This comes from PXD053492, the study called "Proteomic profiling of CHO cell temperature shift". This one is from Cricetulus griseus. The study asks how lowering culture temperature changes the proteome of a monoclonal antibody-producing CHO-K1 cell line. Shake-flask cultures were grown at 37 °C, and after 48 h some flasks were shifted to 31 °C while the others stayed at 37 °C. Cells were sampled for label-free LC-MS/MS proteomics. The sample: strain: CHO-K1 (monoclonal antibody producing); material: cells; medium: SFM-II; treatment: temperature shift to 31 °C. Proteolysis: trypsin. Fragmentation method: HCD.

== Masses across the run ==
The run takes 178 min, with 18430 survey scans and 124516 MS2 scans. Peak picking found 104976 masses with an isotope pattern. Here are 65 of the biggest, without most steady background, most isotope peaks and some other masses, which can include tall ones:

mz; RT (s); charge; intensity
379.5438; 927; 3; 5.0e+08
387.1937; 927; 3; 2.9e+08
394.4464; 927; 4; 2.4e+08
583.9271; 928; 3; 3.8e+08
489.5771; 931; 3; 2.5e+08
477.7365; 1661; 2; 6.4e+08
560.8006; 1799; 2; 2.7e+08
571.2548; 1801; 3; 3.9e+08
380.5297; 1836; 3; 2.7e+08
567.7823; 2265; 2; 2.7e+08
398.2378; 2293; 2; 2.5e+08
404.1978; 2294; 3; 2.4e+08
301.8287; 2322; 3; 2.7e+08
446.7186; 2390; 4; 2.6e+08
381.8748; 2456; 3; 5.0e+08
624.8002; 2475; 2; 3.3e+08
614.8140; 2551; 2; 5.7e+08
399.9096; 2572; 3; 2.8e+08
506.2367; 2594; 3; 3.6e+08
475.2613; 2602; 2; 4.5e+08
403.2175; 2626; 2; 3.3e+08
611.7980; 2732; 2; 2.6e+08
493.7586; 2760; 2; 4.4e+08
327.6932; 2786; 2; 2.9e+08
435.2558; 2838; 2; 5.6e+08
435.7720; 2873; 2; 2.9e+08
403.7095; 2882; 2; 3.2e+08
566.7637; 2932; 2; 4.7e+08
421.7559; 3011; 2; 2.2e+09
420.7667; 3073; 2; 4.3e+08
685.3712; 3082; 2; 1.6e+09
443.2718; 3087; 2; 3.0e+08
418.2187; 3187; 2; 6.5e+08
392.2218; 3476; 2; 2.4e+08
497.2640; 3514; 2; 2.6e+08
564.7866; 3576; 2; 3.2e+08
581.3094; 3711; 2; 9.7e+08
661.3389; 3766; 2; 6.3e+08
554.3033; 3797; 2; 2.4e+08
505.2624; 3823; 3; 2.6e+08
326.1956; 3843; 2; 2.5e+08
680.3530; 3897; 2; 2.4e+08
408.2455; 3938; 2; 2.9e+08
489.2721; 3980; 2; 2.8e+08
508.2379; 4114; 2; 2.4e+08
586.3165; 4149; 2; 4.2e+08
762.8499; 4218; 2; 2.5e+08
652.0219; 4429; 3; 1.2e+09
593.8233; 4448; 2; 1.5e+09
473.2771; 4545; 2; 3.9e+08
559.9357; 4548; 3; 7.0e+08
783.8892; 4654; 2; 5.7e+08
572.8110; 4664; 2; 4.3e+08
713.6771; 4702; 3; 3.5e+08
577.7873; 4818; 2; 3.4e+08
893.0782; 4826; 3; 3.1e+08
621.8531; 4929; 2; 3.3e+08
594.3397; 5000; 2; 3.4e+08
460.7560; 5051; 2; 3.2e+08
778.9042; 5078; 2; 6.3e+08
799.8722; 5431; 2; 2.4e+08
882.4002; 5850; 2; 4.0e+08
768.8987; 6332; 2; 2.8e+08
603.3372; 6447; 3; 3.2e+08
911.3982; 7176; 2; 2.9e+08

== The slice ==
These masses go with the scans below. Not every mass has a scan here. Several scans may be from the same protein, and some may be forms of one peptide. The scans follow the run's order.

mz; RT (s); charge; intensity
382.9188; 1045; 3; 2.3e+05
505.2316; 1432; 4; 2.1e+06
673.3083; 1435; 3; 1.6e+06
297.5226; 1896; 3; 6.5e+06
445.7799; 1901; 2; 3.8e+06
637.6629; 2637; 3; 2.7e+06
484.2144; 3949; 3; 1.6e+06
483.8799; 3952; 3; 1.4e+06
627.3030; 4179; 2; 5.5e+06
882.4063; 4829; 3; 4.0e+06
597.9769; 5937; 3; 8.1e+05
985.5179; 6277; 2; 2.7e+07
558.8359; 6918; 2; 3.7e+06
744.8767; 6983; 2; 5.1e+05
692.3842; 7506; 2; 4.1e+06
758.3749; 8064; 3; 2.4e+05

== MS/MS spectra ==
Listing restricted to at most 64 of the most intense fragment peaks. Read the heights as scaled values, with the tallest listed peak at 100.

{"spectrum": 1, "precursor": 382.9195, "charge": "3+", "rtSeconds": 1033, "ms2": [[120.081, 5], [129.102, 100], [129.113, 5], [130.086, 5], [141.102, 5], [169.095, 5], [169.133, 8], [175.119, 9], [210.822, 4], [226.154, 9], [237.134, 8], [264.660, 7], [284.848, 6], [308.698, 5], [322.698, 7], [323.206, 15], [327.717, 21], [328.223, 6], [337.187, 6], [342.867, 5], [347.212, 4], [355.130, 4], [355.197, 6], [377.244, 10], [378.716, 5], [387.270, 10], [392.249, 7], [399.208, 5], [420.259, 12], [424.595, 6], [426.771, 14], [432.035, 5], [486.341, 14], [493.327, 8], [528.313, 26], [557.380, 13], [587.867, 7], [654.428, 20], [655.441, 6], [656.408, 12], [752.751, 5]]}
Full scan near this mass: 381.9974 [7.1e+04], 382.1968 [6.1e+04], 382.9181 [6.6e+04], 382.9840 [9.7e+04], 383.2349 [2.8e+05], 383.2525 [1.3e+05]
Matches:
1) KKVHPAVVIR [99%]
Source protein: Large ribosomal subunit protein uL14 (H671_7g18546, A0A061I021)
Fragment annotation:
- 129.102: b2++
- 129.113: imm(R)
- 141.102: int(PA-CO)
- 169.095: int(PA)
- 175.119: y1
- 237.134: int(VH)
- 322.698: b6-NH3++
- 327.717: y6++
- 377.244: precursor-NH3+++
- 387.270: y3
- 486.341: y4
- 493.327: b4
- 557.380: y5
- 654.428: y6

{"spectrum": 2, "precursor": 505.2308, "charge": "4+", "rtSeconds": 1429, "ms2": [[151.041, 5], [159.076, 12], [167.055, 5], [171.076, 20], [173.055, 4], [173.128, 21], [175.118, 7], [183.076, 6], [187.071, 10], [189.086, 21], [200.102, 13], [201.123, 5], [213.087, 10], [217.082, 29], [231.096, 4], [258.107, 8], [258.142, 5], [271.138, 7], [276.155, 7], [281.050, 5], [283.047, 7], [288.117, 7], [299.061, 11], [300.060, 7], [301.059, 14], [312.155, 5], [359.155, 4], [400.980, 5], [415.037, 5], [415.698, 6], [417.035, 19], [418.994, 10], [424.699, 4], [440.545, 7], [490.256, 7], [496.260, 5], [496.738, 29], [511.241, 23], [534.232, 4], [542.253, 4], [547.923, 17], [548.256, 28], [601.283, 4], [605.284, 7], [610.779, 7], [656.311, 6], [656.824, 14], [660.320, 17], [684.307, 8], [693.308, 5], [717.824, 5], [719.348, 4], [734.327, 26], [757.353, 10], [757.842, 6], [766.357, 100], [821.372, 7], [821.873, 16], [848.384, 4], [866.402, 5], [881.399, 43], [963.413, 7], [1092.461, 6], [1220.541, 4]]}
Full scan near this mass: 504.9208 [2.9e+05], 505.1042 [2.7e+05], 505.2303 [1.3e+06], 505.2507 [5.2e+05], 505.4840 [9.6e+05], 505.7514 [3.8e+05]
Matches:
1) TDAAQPDVKEDEGKEEEK [99%]
Source protein: Calnexin (H671_7g18220, A0A061I3K8)
Fragment annotation:
- 159.076: int(DA-CO)
- 187.071: int(DA)
- 189.086: a2
- 200.102: int(AQ)
- 213.087: int(PD)
- 217.082: b2
- 258.107: int(DAA)
- 258.142: y2-H2O
- 271.138: int(AAQ)
- 276.155: y2
- 288.117: b3
- 312.155: int(PDV)
- 359.155: b4
- 415.698: y7-H2O++
- 424.699: y7++
- 440.545: y11+++
- 511.241: y13+++
- 534.232: y4
- 601.283: y16+++
- 610.779: y10++
- 660.320: y11++
- 717.824: y12++
- 719.348: y6
- 734.327: b14-NH3++
- 757.353: y13-H2O++
- 757.842: y13-NH3++
- 766.357: y13++
- 821.372: y14-H2O++
- 821.873: y14-NH3++
- 848.384: y7
- 963.413: y8
- 1092.461: y9
- 1220.541: y10

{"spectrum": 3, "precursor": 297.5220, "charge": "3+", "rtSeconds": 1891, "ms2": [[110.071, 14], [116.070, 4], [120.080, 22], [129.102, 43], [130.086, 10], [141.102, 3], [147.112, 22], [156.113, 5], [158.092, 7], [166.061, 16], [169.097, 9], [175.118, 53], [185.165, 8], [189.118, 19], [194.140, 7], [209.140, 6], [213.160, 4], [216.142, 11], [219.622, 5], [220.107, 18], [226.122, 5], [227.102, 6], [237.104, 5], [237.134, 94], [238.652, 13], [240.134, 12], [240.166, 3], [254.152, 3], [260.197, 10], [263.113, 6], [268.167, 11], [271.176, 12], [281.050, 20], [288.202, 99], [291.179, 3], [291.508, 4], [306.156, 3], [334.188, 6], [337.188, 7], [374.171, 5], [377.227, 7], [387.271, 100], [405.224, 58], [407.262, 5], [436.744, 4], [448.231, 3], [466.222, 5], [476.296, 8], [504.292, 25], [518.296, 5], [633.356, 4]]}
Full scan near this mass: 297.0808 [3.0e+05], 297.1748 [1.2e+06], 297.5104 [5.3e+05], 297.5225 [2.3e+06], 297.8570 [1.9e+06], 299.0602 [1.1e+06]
Relative to scan 1, the neutral mass is about 256.19 Da lighter. The peaks in common include scan 1's y1 and y3. Moved by the same mass: scan 1's b4 to 237.134 (b2 here).
Matches:
1) VHPAVVIR [99%]
Source protein: Large ribosomal subunit protein uL14 (H671_7g18546, A0A061I021)
Fragment annotation:
- 110.071: imm(H)
- 141.102: int(PA-CO)
- 158.092: y1-NH3
- 169.097: int(PA)
- 175.118: y1
- 185.165: int(VI-CO)
- 194.140: y3++
- 209.140: a2
- 213.160: int(VI)
- 237.134: b2
- 268.167: int(PAV)
- 271.176: y2-NH3
- 288.202: y2
- 306.156: int(HPA)
- 334.188: b3
- 377.227: a4
- 387.271: y3
- 405.224: b4
- 476.296: a5
- 504.292: b5

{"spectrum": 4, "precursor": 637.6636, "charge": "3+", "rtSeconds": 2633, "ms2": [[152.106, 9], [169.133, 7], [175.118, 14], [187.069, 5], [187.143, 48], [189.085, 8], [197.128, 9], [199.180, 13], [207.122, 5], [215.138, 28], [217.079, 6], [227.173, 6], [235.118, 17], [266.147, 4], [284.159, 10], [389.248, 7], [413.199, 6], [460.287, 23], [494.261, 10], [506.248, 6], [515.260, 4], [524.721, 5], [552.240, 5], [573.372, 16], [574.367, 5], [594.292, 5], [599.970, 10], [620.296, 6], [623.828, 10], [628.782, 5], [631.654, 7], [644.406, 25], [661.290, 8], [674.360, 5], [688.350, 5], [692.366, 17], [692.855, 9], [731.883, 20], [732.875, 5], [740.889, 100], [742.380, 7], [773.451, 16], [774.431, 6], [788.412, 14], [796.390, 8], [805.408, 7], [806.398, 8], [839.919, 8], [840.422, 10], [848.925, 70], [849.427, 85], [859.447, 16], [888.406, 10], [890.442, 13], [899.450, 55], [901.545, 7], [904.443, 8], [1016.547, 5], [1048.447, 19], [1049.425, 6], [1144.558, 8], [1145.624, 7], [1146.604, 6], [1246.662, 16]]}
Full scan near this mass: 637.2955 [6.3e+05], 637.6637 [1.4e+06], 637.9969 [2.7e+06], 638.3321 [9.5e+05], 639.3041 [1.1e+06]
Matches:
1) LTSEPHTEDKEALATIR [99%]
Source protein: Ataxin-10 (Atxn10, A0A9J7F631)
Fragment annotation:
- 175.118: y1
- 187.143: a2
- 189.085: int(TS)
- 197.128: b2-H2O
- 207.122: int(PH-CO)
- 215.138: b2
- 217.079: int(SE)
- 235.118: int(PH)
- 284.159: b3-H2O
- 389.248: y3
- 413.199: b4-H2O
- 460.287: y4
- 573.372: y5
- 599.970: y16+++
- 623.828: y11++
- 631.654: precursor-H2O+++
- 644.406: y6
- 661.290: b12-NH3++
- 692.366: y12++
- 731.883: y13-H2O++
- 740.889: y13++
- 773.451: y7
- 805.408: y14++
- 839.919: y15-H2O++
- 840.422: y15-NH3++
- 848.925: y15++
- 849.427: y15++ iso1
- 890.442: y16-H2O++
- 899.450: y16++
- 901.545: y8
- 1145.624: y10
- 1246.662: y11

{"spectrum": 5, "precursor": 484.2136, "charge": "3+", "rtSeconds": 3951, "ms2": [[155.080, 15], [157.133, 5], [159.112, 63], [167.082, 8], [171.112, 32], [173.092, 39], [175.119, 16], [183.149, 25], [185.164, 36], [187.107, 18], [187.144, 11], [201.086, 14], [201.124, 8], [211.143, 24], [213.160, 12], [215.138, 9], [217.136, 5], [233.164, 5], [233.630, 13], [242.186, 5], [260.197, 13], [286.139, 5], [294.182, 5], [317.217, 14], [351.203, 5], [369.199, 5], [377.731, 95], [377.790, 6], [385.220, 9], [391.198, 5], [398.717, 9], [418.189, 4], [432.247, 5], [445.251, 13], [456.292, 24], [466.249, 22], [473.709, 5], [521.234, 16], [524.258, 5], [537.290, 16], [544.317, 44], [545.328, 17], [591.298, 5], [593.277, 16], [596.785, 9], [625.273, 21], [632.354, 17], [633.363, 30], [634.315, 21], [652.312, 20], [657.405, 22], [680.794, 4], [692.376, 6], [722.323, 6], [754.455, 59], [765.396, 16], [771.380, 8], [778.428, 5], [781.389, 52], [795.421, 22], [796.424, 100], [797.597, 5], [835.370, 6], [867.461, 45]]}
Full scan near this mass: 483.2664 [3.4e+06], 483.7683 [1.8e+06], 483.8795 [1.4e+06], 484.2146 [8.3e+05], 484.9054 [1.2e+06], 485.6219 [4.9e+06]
Matches:
1) AEGDIEHM[Oxidation]AEGFK selected as M+1 [30%]
Source protein: Ataxin-10 (Atxn10, A0A9J7F631), if the peptide is right
Fragment annotation:
- 173.092: a2
- 201.086: b2
- 294.182: y2
- 351.203: y3
- 418.189: y7++
- 473.709: y8-H2O++
- 593.277: y11-CH4SO++
- 625.273: y11++
- 634.315: y6-CH4SO
- 680.794: y12-H2O++
- 835.370: y7

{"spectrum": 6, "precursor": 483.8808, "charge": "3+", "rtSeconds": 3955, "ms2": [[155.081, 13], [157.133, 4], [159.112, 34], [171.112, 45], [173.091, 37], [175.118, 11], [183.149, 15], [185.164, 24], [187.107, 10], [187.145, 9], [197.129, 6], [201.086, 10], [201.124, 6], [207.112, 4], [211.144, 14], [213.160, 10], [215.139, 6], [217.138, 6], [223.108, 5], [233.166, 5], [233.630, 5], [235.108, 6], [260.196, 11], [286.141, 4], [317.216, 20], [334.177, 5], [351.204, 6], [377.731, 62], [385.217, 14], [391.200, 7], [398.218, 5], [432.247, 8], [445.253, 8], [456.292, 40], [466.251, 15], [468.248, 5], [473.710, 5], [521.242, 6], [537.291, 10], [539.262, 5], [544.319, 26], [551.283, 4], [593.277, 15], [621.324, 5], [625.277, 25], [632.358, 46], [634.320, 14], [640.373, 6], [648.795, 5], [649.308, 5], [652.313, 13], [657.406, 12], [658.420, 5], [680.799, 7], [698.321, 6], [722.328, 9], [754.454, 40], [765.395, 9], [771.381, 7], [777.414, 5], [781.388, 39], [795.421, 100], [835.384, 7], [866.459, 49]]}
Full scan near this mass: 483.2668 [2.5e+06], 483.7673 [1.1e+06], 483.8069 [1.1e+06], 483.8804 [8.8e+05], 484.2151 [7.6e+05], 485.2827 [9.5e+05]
Matches:
1) AEGDIEHM[Oxidation]AEGFK [90%]
Source protein: Ataxin-10 (Atxn10, A0A9J7F631)
Fragment annotation:
- 173.091: a2
- 201.086: b2
- 334.177: y3-NH3
- 351.204: y3
- 473.710: y8-H2O++
- 539.262: y9++
- 551.283: y5
- 625.277: y11++
- 634.320: y6-CH4SO
- 680.799: y12-H2O++
- 698.321: y6
- 771.381: y7-CH4SO
- 835.384: y7
Likely also present: LVPLVNGVR/2 at m/z 483.81, with y1 175.118, b2 213.160, y4 445.253, y5 544.319, y6 657.406, y7 754.454

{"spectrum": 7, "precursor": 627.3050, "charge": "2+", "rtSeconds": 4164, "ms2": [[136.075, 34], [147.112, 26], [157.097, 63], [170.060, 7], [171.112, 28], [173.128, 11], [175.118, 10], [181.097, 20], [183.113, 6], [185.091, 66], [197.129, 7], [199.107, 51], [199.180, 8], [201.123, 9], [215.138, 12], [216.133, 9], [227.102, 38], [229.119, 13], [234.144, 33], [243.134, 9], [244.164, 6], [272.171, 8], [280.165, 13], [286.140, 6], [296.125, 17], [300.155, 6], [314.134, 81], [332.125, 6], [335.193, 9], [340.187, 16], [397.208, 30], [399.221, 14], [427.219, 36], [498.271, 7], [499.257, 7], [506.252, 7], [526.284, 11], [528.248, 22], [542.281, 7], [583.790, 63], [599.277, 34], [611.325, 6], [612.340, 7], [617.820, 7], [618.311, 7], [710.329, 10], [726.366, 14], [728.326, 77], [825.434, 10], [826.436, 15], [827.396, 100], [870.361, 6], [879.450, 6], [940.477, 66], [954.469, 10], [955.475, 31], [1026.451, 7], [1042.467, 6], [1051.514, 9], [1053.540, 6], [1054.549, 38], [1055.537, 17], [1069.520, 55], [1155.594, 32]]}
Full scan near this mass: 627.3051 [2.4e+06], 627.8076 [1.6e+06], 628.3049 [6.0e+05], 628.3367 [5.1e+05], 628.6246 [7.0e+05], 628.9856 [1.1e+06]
Matches:
1) SPELVEAMYSK [99%]
Source protein: Ataxin-10 (Atxn10, A0A9J7F631)
Fragment annotation:
- 136.075: imm(Y)
- 147.112: y1
- 157.097: a2
- 185.091: b2
- 199.107: int(PE-CO)
- 201.123: int(VE-CO)
- 215.138: int(EL-CO)
- 216.133: y2-H2O
- 227.102: int(PE)
- 229.119: int(VE)
- 234.144: y2
- 243.134: int(EL)
- 286.140: a3
- 296.125: b3-H2O
- 300.155: int(VEA)
- 314.134: b3
- 332.125: int(EAM)
- 340.187: int(PEL)
- 397.208: y3
- 399.221: a4
- 427.219: b4
- 526.284: b5
- 528.248: y4
- 583.790: y10++
- 599.277: y5
- 726.366: b7
- 728.326: y6
- 827.396: y7
- 940.477: y8
- 1051.514: y9-H2O
- 1069.520: y9

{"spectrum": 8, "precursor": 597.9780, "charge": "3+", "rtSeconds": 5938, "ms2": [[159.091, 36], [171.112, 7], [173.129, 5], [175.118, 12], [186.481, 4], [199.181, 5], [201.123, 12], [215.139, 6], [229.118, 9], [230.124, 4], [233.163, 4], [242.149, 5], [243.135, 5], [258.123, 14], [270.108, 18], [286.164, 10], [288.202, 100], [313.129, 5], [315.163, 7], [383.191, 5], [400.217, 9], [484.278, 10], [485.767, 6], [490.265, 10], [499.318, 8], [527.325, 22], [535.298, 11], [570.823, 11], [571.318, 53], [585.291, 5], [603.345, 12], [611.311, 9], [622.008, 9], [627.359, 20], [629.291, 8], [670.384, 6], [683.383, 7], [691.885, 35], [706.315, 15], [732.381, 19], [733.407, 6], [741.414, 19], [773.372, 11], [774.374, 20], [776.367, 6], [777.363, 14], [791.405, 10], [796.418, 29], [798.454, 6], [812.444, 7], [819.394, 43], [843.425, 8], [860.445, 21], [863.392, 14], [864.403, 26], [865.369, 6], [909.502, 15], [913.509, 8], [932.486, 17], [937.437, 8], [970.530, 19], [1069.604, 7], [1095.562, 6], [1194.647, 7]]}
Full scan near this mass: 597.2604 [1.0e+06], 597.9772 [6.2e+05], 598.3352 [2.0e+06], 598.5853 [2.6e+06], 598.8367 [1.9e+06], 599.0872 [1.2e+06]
Matches:
1) FRDTEGLIQEISDLR [99%]
Source protein: Liprin-beta-1 isoform X1 (Ppfibp1, A0A9J7H8G1)
Fragment annotation:
- 175.118: y1
- 286.164: b2-H2O
- 288.202: y2
- 484.278: int(LIQE)
- 490.265: y4
- 535.298: y9-NH3++
- 603.345: y5
- 706.315: b6
- 732.381: y6
- 791.405: a7
- 819.394: b7
- 843.425: y7-NH3
- 860.445: y7
- 932.486: b8
Likely also present: AKDIVPGDIVEIAVGDKVPADIR/4 at m/z 598.34, with b3 315.163, y5 571.318, y6 670.384, b8 796.418, b9 909.502, y8 913.509, y9 970.530, y10 1069.604

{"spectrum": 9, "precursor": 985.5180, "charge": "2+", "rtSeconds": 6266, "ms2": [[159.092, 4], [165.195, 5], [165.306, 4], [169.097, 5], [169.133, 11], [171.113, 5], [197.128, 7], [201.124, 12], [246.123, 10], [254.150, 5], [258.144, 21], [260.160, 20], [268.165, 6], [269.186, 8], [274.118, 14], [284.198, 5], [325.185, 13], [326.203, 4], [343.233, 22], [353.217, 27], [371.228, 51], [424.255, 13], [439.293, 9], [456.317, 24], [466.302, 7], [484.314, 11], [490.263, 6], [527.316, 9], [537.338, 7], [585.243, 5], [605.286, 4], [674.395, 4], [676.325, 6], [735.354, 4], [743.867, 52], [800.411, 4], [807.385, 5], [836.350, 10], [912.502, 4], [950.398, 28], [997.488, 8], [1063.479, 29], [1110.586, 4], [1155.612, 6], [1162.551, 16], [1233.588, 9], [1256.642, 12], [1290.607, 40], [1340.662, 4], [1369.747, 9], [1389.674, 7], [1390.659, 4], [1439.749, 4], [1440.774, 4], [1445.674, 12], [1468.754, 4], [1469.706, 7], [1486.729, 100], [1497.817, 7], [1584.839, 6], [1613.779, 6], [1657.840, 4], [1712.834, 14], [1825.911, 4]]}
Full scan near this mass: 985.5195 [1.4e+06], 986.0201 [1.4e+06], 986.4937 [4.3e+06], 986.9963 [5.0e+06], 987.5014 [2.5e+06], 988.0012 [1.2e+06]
Matches:
1) ISLGLPVGAVINC[Carbamidomethyl]ADNTGAK [98%]
Source protein: Large ribosomal subunit protein uL14 (H671_7g18546, A0A061I021)
Fragment annotation:
- 169.133: int(PV-CO)
- 171.113: int(LG)
- 197.128: int(PV)
- 201.124: b2
- 254.150: int(PVG)
- 258.144: y3-NH3
- 268.165: int(GLP)
- 284.198: int(LGL)
- 325.185: int(PVGA)
- 343.233: a4
- 353.217: b4-H2O
- 371.228: b4
- 424.255: int(PVGAV)
- 456.317: a5
- 466.302: b5-H2O
- 484.314: b5
- 490.263: y5
- 537.338: int(PVGAVI)
- 605.286: y6
- 676.325: y7
- 735.354: y15-NH3++
- 743.867: y15++
- 800.411: y16++
- 836.350: y8
- 950.398: y9
- 1063.479: y10
- 1162.551: y11
- 1233.588: y12
- 1290.607: y13
- 1389.674: y14
- 1469.706: y15-NH3
- 1486.729: y15

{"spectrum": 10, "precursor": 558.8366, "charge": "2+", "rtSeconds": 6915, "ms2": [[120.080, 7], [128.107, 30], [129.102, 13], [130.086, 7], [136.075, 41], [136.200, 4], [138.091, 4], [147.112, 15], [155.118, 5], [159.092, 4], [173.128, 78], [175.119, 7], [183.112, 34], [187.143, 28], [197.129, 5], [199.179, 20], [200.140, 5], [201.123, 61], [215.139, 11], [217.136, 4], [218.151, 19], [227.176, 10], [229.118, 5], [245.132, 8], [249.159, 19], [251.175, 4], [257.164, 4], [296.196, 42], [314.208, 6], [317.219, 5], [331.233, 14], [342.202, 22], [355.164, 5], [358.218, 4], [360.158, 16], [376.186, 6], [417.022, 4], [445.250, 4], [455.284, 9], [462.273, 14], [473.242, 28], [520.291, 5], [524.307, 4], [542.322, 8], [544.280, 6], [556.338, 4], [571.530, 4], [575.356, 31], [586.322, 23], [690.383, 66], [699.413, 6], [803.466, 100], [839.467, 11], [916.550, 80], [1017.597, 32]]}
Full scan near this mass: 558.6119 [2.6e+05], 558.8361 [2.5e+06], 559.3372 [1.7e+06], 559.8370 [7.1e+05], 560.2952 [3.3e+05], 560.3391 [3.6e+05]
Matches:
1) VTLLDIMIAK [99%]
Source protein: Ataxin-10 (Atxn10, A0A9J7F631)
Fragment annotation:
- 129.102: y1-H2O
- 130.086: y1-NH3
- 147.112: y1
- 173.128: a2
- 183.112: b2-H2O
- 187.143: int(TL-CO)
- 197.129: int(TL-H2O)
- 199.179: int(LL-CO)
- 200.140: y2-H2O
- 201.123: b2
- 215.139: int(TL)
- 217.136: int(IM-CO)
- 218.151: y2
- 227.176: int(LL)
- 229.118: int(LD)
- 245.132: int(IM)
- 296.196: b3-H2O
- 314.208: b3
- 331.233: y3
- 342.202: int(LLD)
- 360.158: int(DIM)
- 445.250: y4-NH3
- 455.284: int(LLDI)
- 462.273: y4
- 473.242: int(LDIM)
- 524.307: b5-H2O
- 542.322: b5
- 575.356: y5
- 690.383: y6
- 803.466: y7
- 916.550: y8
- 1017.597: y9

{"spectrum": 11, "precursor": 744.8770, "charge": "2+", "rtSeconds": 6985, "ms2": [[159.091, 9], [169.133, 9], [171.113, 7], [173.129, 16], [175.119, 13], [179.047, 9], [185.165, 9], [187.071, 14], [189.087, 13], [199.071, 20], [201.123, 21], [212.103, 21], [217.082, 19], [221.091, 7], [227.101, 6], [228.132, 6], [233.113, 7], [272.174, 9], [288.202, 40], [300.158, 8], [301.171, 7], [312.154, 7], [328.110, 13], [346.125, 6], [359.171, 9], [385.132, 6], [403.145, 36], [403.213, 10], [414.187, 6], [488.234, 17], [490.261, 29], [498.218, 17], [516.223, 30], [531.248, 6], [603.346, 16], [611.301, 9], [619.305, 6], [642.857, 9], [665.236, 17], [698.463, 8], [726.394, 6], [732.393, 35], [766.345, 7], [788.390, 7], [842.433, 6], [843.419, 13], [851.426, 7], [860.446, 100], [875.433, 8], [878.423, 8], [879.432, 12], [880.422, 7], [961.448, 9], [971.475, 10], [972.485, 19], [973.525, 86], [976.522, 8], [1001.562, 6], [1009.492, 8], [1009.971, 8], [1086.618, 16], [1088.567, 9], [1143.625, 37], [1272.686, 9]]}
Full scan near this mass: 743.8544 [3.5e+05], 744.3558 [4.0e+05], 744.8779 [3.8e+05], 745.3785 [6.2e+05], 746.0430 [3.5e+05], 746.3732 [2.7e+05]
Compared with scan 8, this peptide measures about 303.17 Da lighter. Shared peaks include that scan's y1, y2, y4, y5, y6 and y7. Moved by the same mass: that scan's b6 to 403.145 (b4 here), b7 to 516.223 (b5 here).
Matches:
1) DTEGLIQEISDLR [99%]
Source protein: Liprin-beta-1 isoform X1 (Ppfibp1, A0A9J7H8G1)
Fragment annotation:
- 171.113: int(GL)
- 173.129: int(IS-CO)
- 175.119: y1
- 187.071: int(EG)
- 189.087: a2
- 199.071: b2-H2O
- 201.123: int(IS)
- 217.082: b2
- 288.202: y2
- 328.110: b3-H2O
- 346.125: b3
- 385.132: b4-H2O
- 403.145: b4
- 488.234: a5
- 490.261: y4
- 498.218: b5-H2O
- 516.223: b5
- 603.346: y5
- 611.301: b6-H2O
- 732.393: y6
- 842.433: y7-H2O
- 843.419: y7-NH3
- 860.446: y7
- 973.525: y8
- 1086.618: y9
- 1143.625: y10
- 1272.686: y11

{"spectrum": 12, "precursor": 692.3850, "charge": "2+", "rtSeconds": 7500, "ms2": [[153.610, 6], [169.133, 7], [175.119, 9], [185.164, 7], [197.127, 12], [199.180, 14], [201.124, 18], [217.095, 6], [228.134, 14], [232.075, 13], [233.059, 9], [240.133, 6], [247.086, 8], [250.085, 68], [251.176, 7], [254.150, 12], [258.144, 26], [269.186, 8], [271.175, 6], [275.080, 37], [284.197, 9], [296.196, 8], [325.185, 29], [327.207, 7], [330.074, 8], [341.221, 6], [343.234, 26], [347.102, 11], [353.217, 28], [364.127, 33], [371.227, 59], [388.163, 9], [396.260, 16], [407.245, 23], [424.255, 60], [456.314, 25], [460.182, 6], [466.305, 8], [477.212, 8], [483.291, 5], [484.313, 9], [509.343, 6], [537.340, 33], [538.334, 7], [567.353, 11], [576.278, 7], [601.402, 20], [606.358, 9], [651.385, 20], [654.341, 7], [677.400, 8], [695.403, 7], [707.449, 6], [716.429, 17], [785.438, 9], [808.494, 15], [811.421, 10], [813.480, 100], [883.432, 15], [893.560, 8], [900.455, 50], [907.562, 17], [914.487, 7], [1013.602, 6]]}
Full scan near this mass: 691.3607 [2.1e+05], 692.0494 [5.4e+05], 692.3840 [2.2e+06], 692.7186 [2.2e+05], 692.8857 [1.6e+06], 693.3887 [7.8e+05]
Relative to scan 9, this peptide measures about 586.27 Da lighter. The peaks in common include scan 9's b2, b4 and b5. Moved by the same mass: that scan's y8 to 250.085 (y2 here), y9 to 364.127 (y3 here), y10 to 477.212 (y4 here), y11 to 576.278 (y5 here), y15 to 900.455 (y9 here).
Matches:
1) ISLGLPVGAVINC[Carbamidomethyl]A [99%]
Source protein: Large ribosomal subunit protein uL14 (H671_7g18546, A0A061I021)
Fragment annotation:
- 201.124: b2
- 228.134: int(VGA)
- 232.075: y2-H2O
- 240.133: int(SLG-H2O)
- 250.085: y2
- 254.150: int(PVG)
- 258.144: int(SLG)
- 284.197: int(LGL)
- 296.196: b3-H2O
- 325.185: int(PVGA)
- 341.221: int(GAVI)
- 343.234: a4
- 347.102: y3-NH3
- 353.217: b4-H2O
- 364.127: y3
- 371.227: b4
- 388.163: int(INC[Carbamidomethyl])
- 424.255: int(PVGAV)
- 456.314: a5
- 460.182: y4-NH3
- 466.305: b5-H2O
- 477.212: y4
- 484.313: b5
- 537.340: int(PVGAVI)
- 576.278: y5
- 808.494: b9
- 883.432: y9-NH3
- 900.455: y9
- 907.562: b10

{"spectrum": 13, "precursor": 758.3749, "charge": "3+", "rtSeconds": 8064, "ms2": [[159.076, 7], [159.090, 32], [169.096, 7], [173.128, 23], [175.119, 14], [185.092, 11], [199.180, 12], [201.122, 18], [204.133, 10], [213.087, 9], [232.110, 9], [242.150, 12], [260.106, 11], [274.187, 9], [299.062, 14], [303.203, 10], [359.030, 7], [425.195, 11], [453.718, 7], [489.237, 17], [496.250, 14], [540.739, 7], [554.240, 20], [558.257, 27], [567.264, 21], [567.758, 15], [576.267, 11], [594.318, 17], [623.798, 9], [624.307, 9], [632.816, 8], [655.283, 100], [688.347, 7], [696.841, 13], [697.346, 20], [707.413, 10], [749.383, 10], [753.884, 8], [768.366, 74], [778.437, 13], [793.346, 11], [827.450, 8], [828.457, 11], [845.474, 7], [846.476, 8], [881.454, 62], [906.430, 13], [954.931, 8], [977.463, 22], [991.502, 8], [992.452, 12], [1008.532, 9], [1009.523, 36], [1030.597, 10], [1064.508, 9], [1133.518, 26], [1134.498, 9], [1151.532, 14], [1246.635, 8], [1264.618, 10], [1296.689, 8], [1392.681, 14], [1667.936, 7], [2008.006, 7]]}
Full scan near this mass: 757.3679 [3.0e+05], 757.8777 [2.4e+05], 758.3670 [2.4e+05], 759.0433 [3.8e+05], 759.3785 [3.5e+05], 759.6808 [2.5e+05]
Matches:
1) DPSQVEHLASSLQLITECFR [99%]
Source protein: Ataxin-10 (Atxn10, A0A9J7F631)
Fragment annotation:
- 159.076: int(AS)
- 173.128: int(SL-CO)
- 175.119: y1
- 185.092: a2
- 201.122: int(SL)
- 213.087: b2
- 242.150: int(LQ)
- 425.195: y3
- 453.718: b8++
- 489.237: b9++
- 496.250: y8-H2O++
- 554.240: y4
- 567.264: b11-H2O++
- 567.758: b11-NH3++
- 576.267: b11++
- 623.798: b12-H2O++
- 624.307: b12-NH3++
- 632.816: b12++
- 655.283: y5
- 696.841: b13++
- 697.346: b13++ iso1
- 768.366: y6
- 793.346: b7
- 881.454: y7
- 906.430: b8
- 977.463: b9
- 991.502: y8-H2O
- 1009.523: y8
- 1064.508: b10
- 1133.518: b11-H2O
- 1134.498: b11-NH3
- 1151.532: b11
- 1264.618: b12
- 1392.681: b13

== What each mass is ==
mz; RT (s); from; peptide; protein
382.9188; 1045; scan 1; KKVHPAVVIR; Large ribosomal subunit protein uL14 (A0A061I021)
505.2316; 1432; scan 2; TDAAQPDVKEDEGKEEEK; Calnexin (A0A061I3K8)
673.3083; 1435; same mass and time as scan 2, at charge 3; TDAAQPDVKEDEGKEEEK; Calnexin (A0A061I3K8)
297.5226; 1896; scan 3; VHPAVVIR; Large ribosomal subunit protein uL14 (A0A061I021)
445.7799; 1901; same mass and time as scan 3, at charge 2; VHPAVVIR; Large ribosomal subunit protein uL14 (A0A061I021)
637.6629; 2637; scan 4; LTSEPHTEDKEALATIR; Atxn10
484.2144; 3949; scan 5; AEGDIEHM[Oxidation]AEGFK selected as M+1 (only a guess); Atxn10, if the peptide is right
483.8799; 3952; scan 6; AEGDIEHM[Oxidation]AEGFK; Atxn10
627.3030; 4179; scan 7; SPELVEAMYSK; Atxn10
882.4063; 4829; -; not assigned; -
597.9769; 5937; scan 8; FRDTEGLIQEISDLR; Ppfibp1
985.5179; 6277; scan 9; ISLGLPVGAVINC[Carbamidomethyl]ADNTGAK; Large ribosomal subunit protein uL14 (A0A061I021)
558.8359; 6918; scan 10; VTLLDIMIAK; Atxn10
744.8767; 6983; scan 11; DTEGLIQEISDLR; Ppfibp1
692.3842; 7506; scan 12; ISLGLPVGAVINC[Carbamidomethyl]A; Large ribosomal subunit protein uL14 (A0A061I021)
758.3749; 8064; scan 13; DPSQVEHLASSLQLITECFR; Atxn10

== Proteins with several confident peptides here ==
- Scans 1, 3, 9 and 12: 4 peptides of Large ribosomal subunit protein uL14 (H671_7g18546, A0A061I021). These scans cover residues 174-193 and 232-241 of its 298 residues.
- Scans 4, 6, 7, 10 and 13: 5 peptides of Ataxin-10 (Atxn10, A0A9J7F631). These scans cover residues 67-86, 227-237, 244-253, 289-305 and 359-371 of its 523 residues. Scan 5 may belong here too.
- Scans 8 and 11: 2 peptides of Liprin-beta-1 isoform X1 (Ppfibp1, A0A9J7H8G1). These scans cover residues 197-211 of its 997 residues.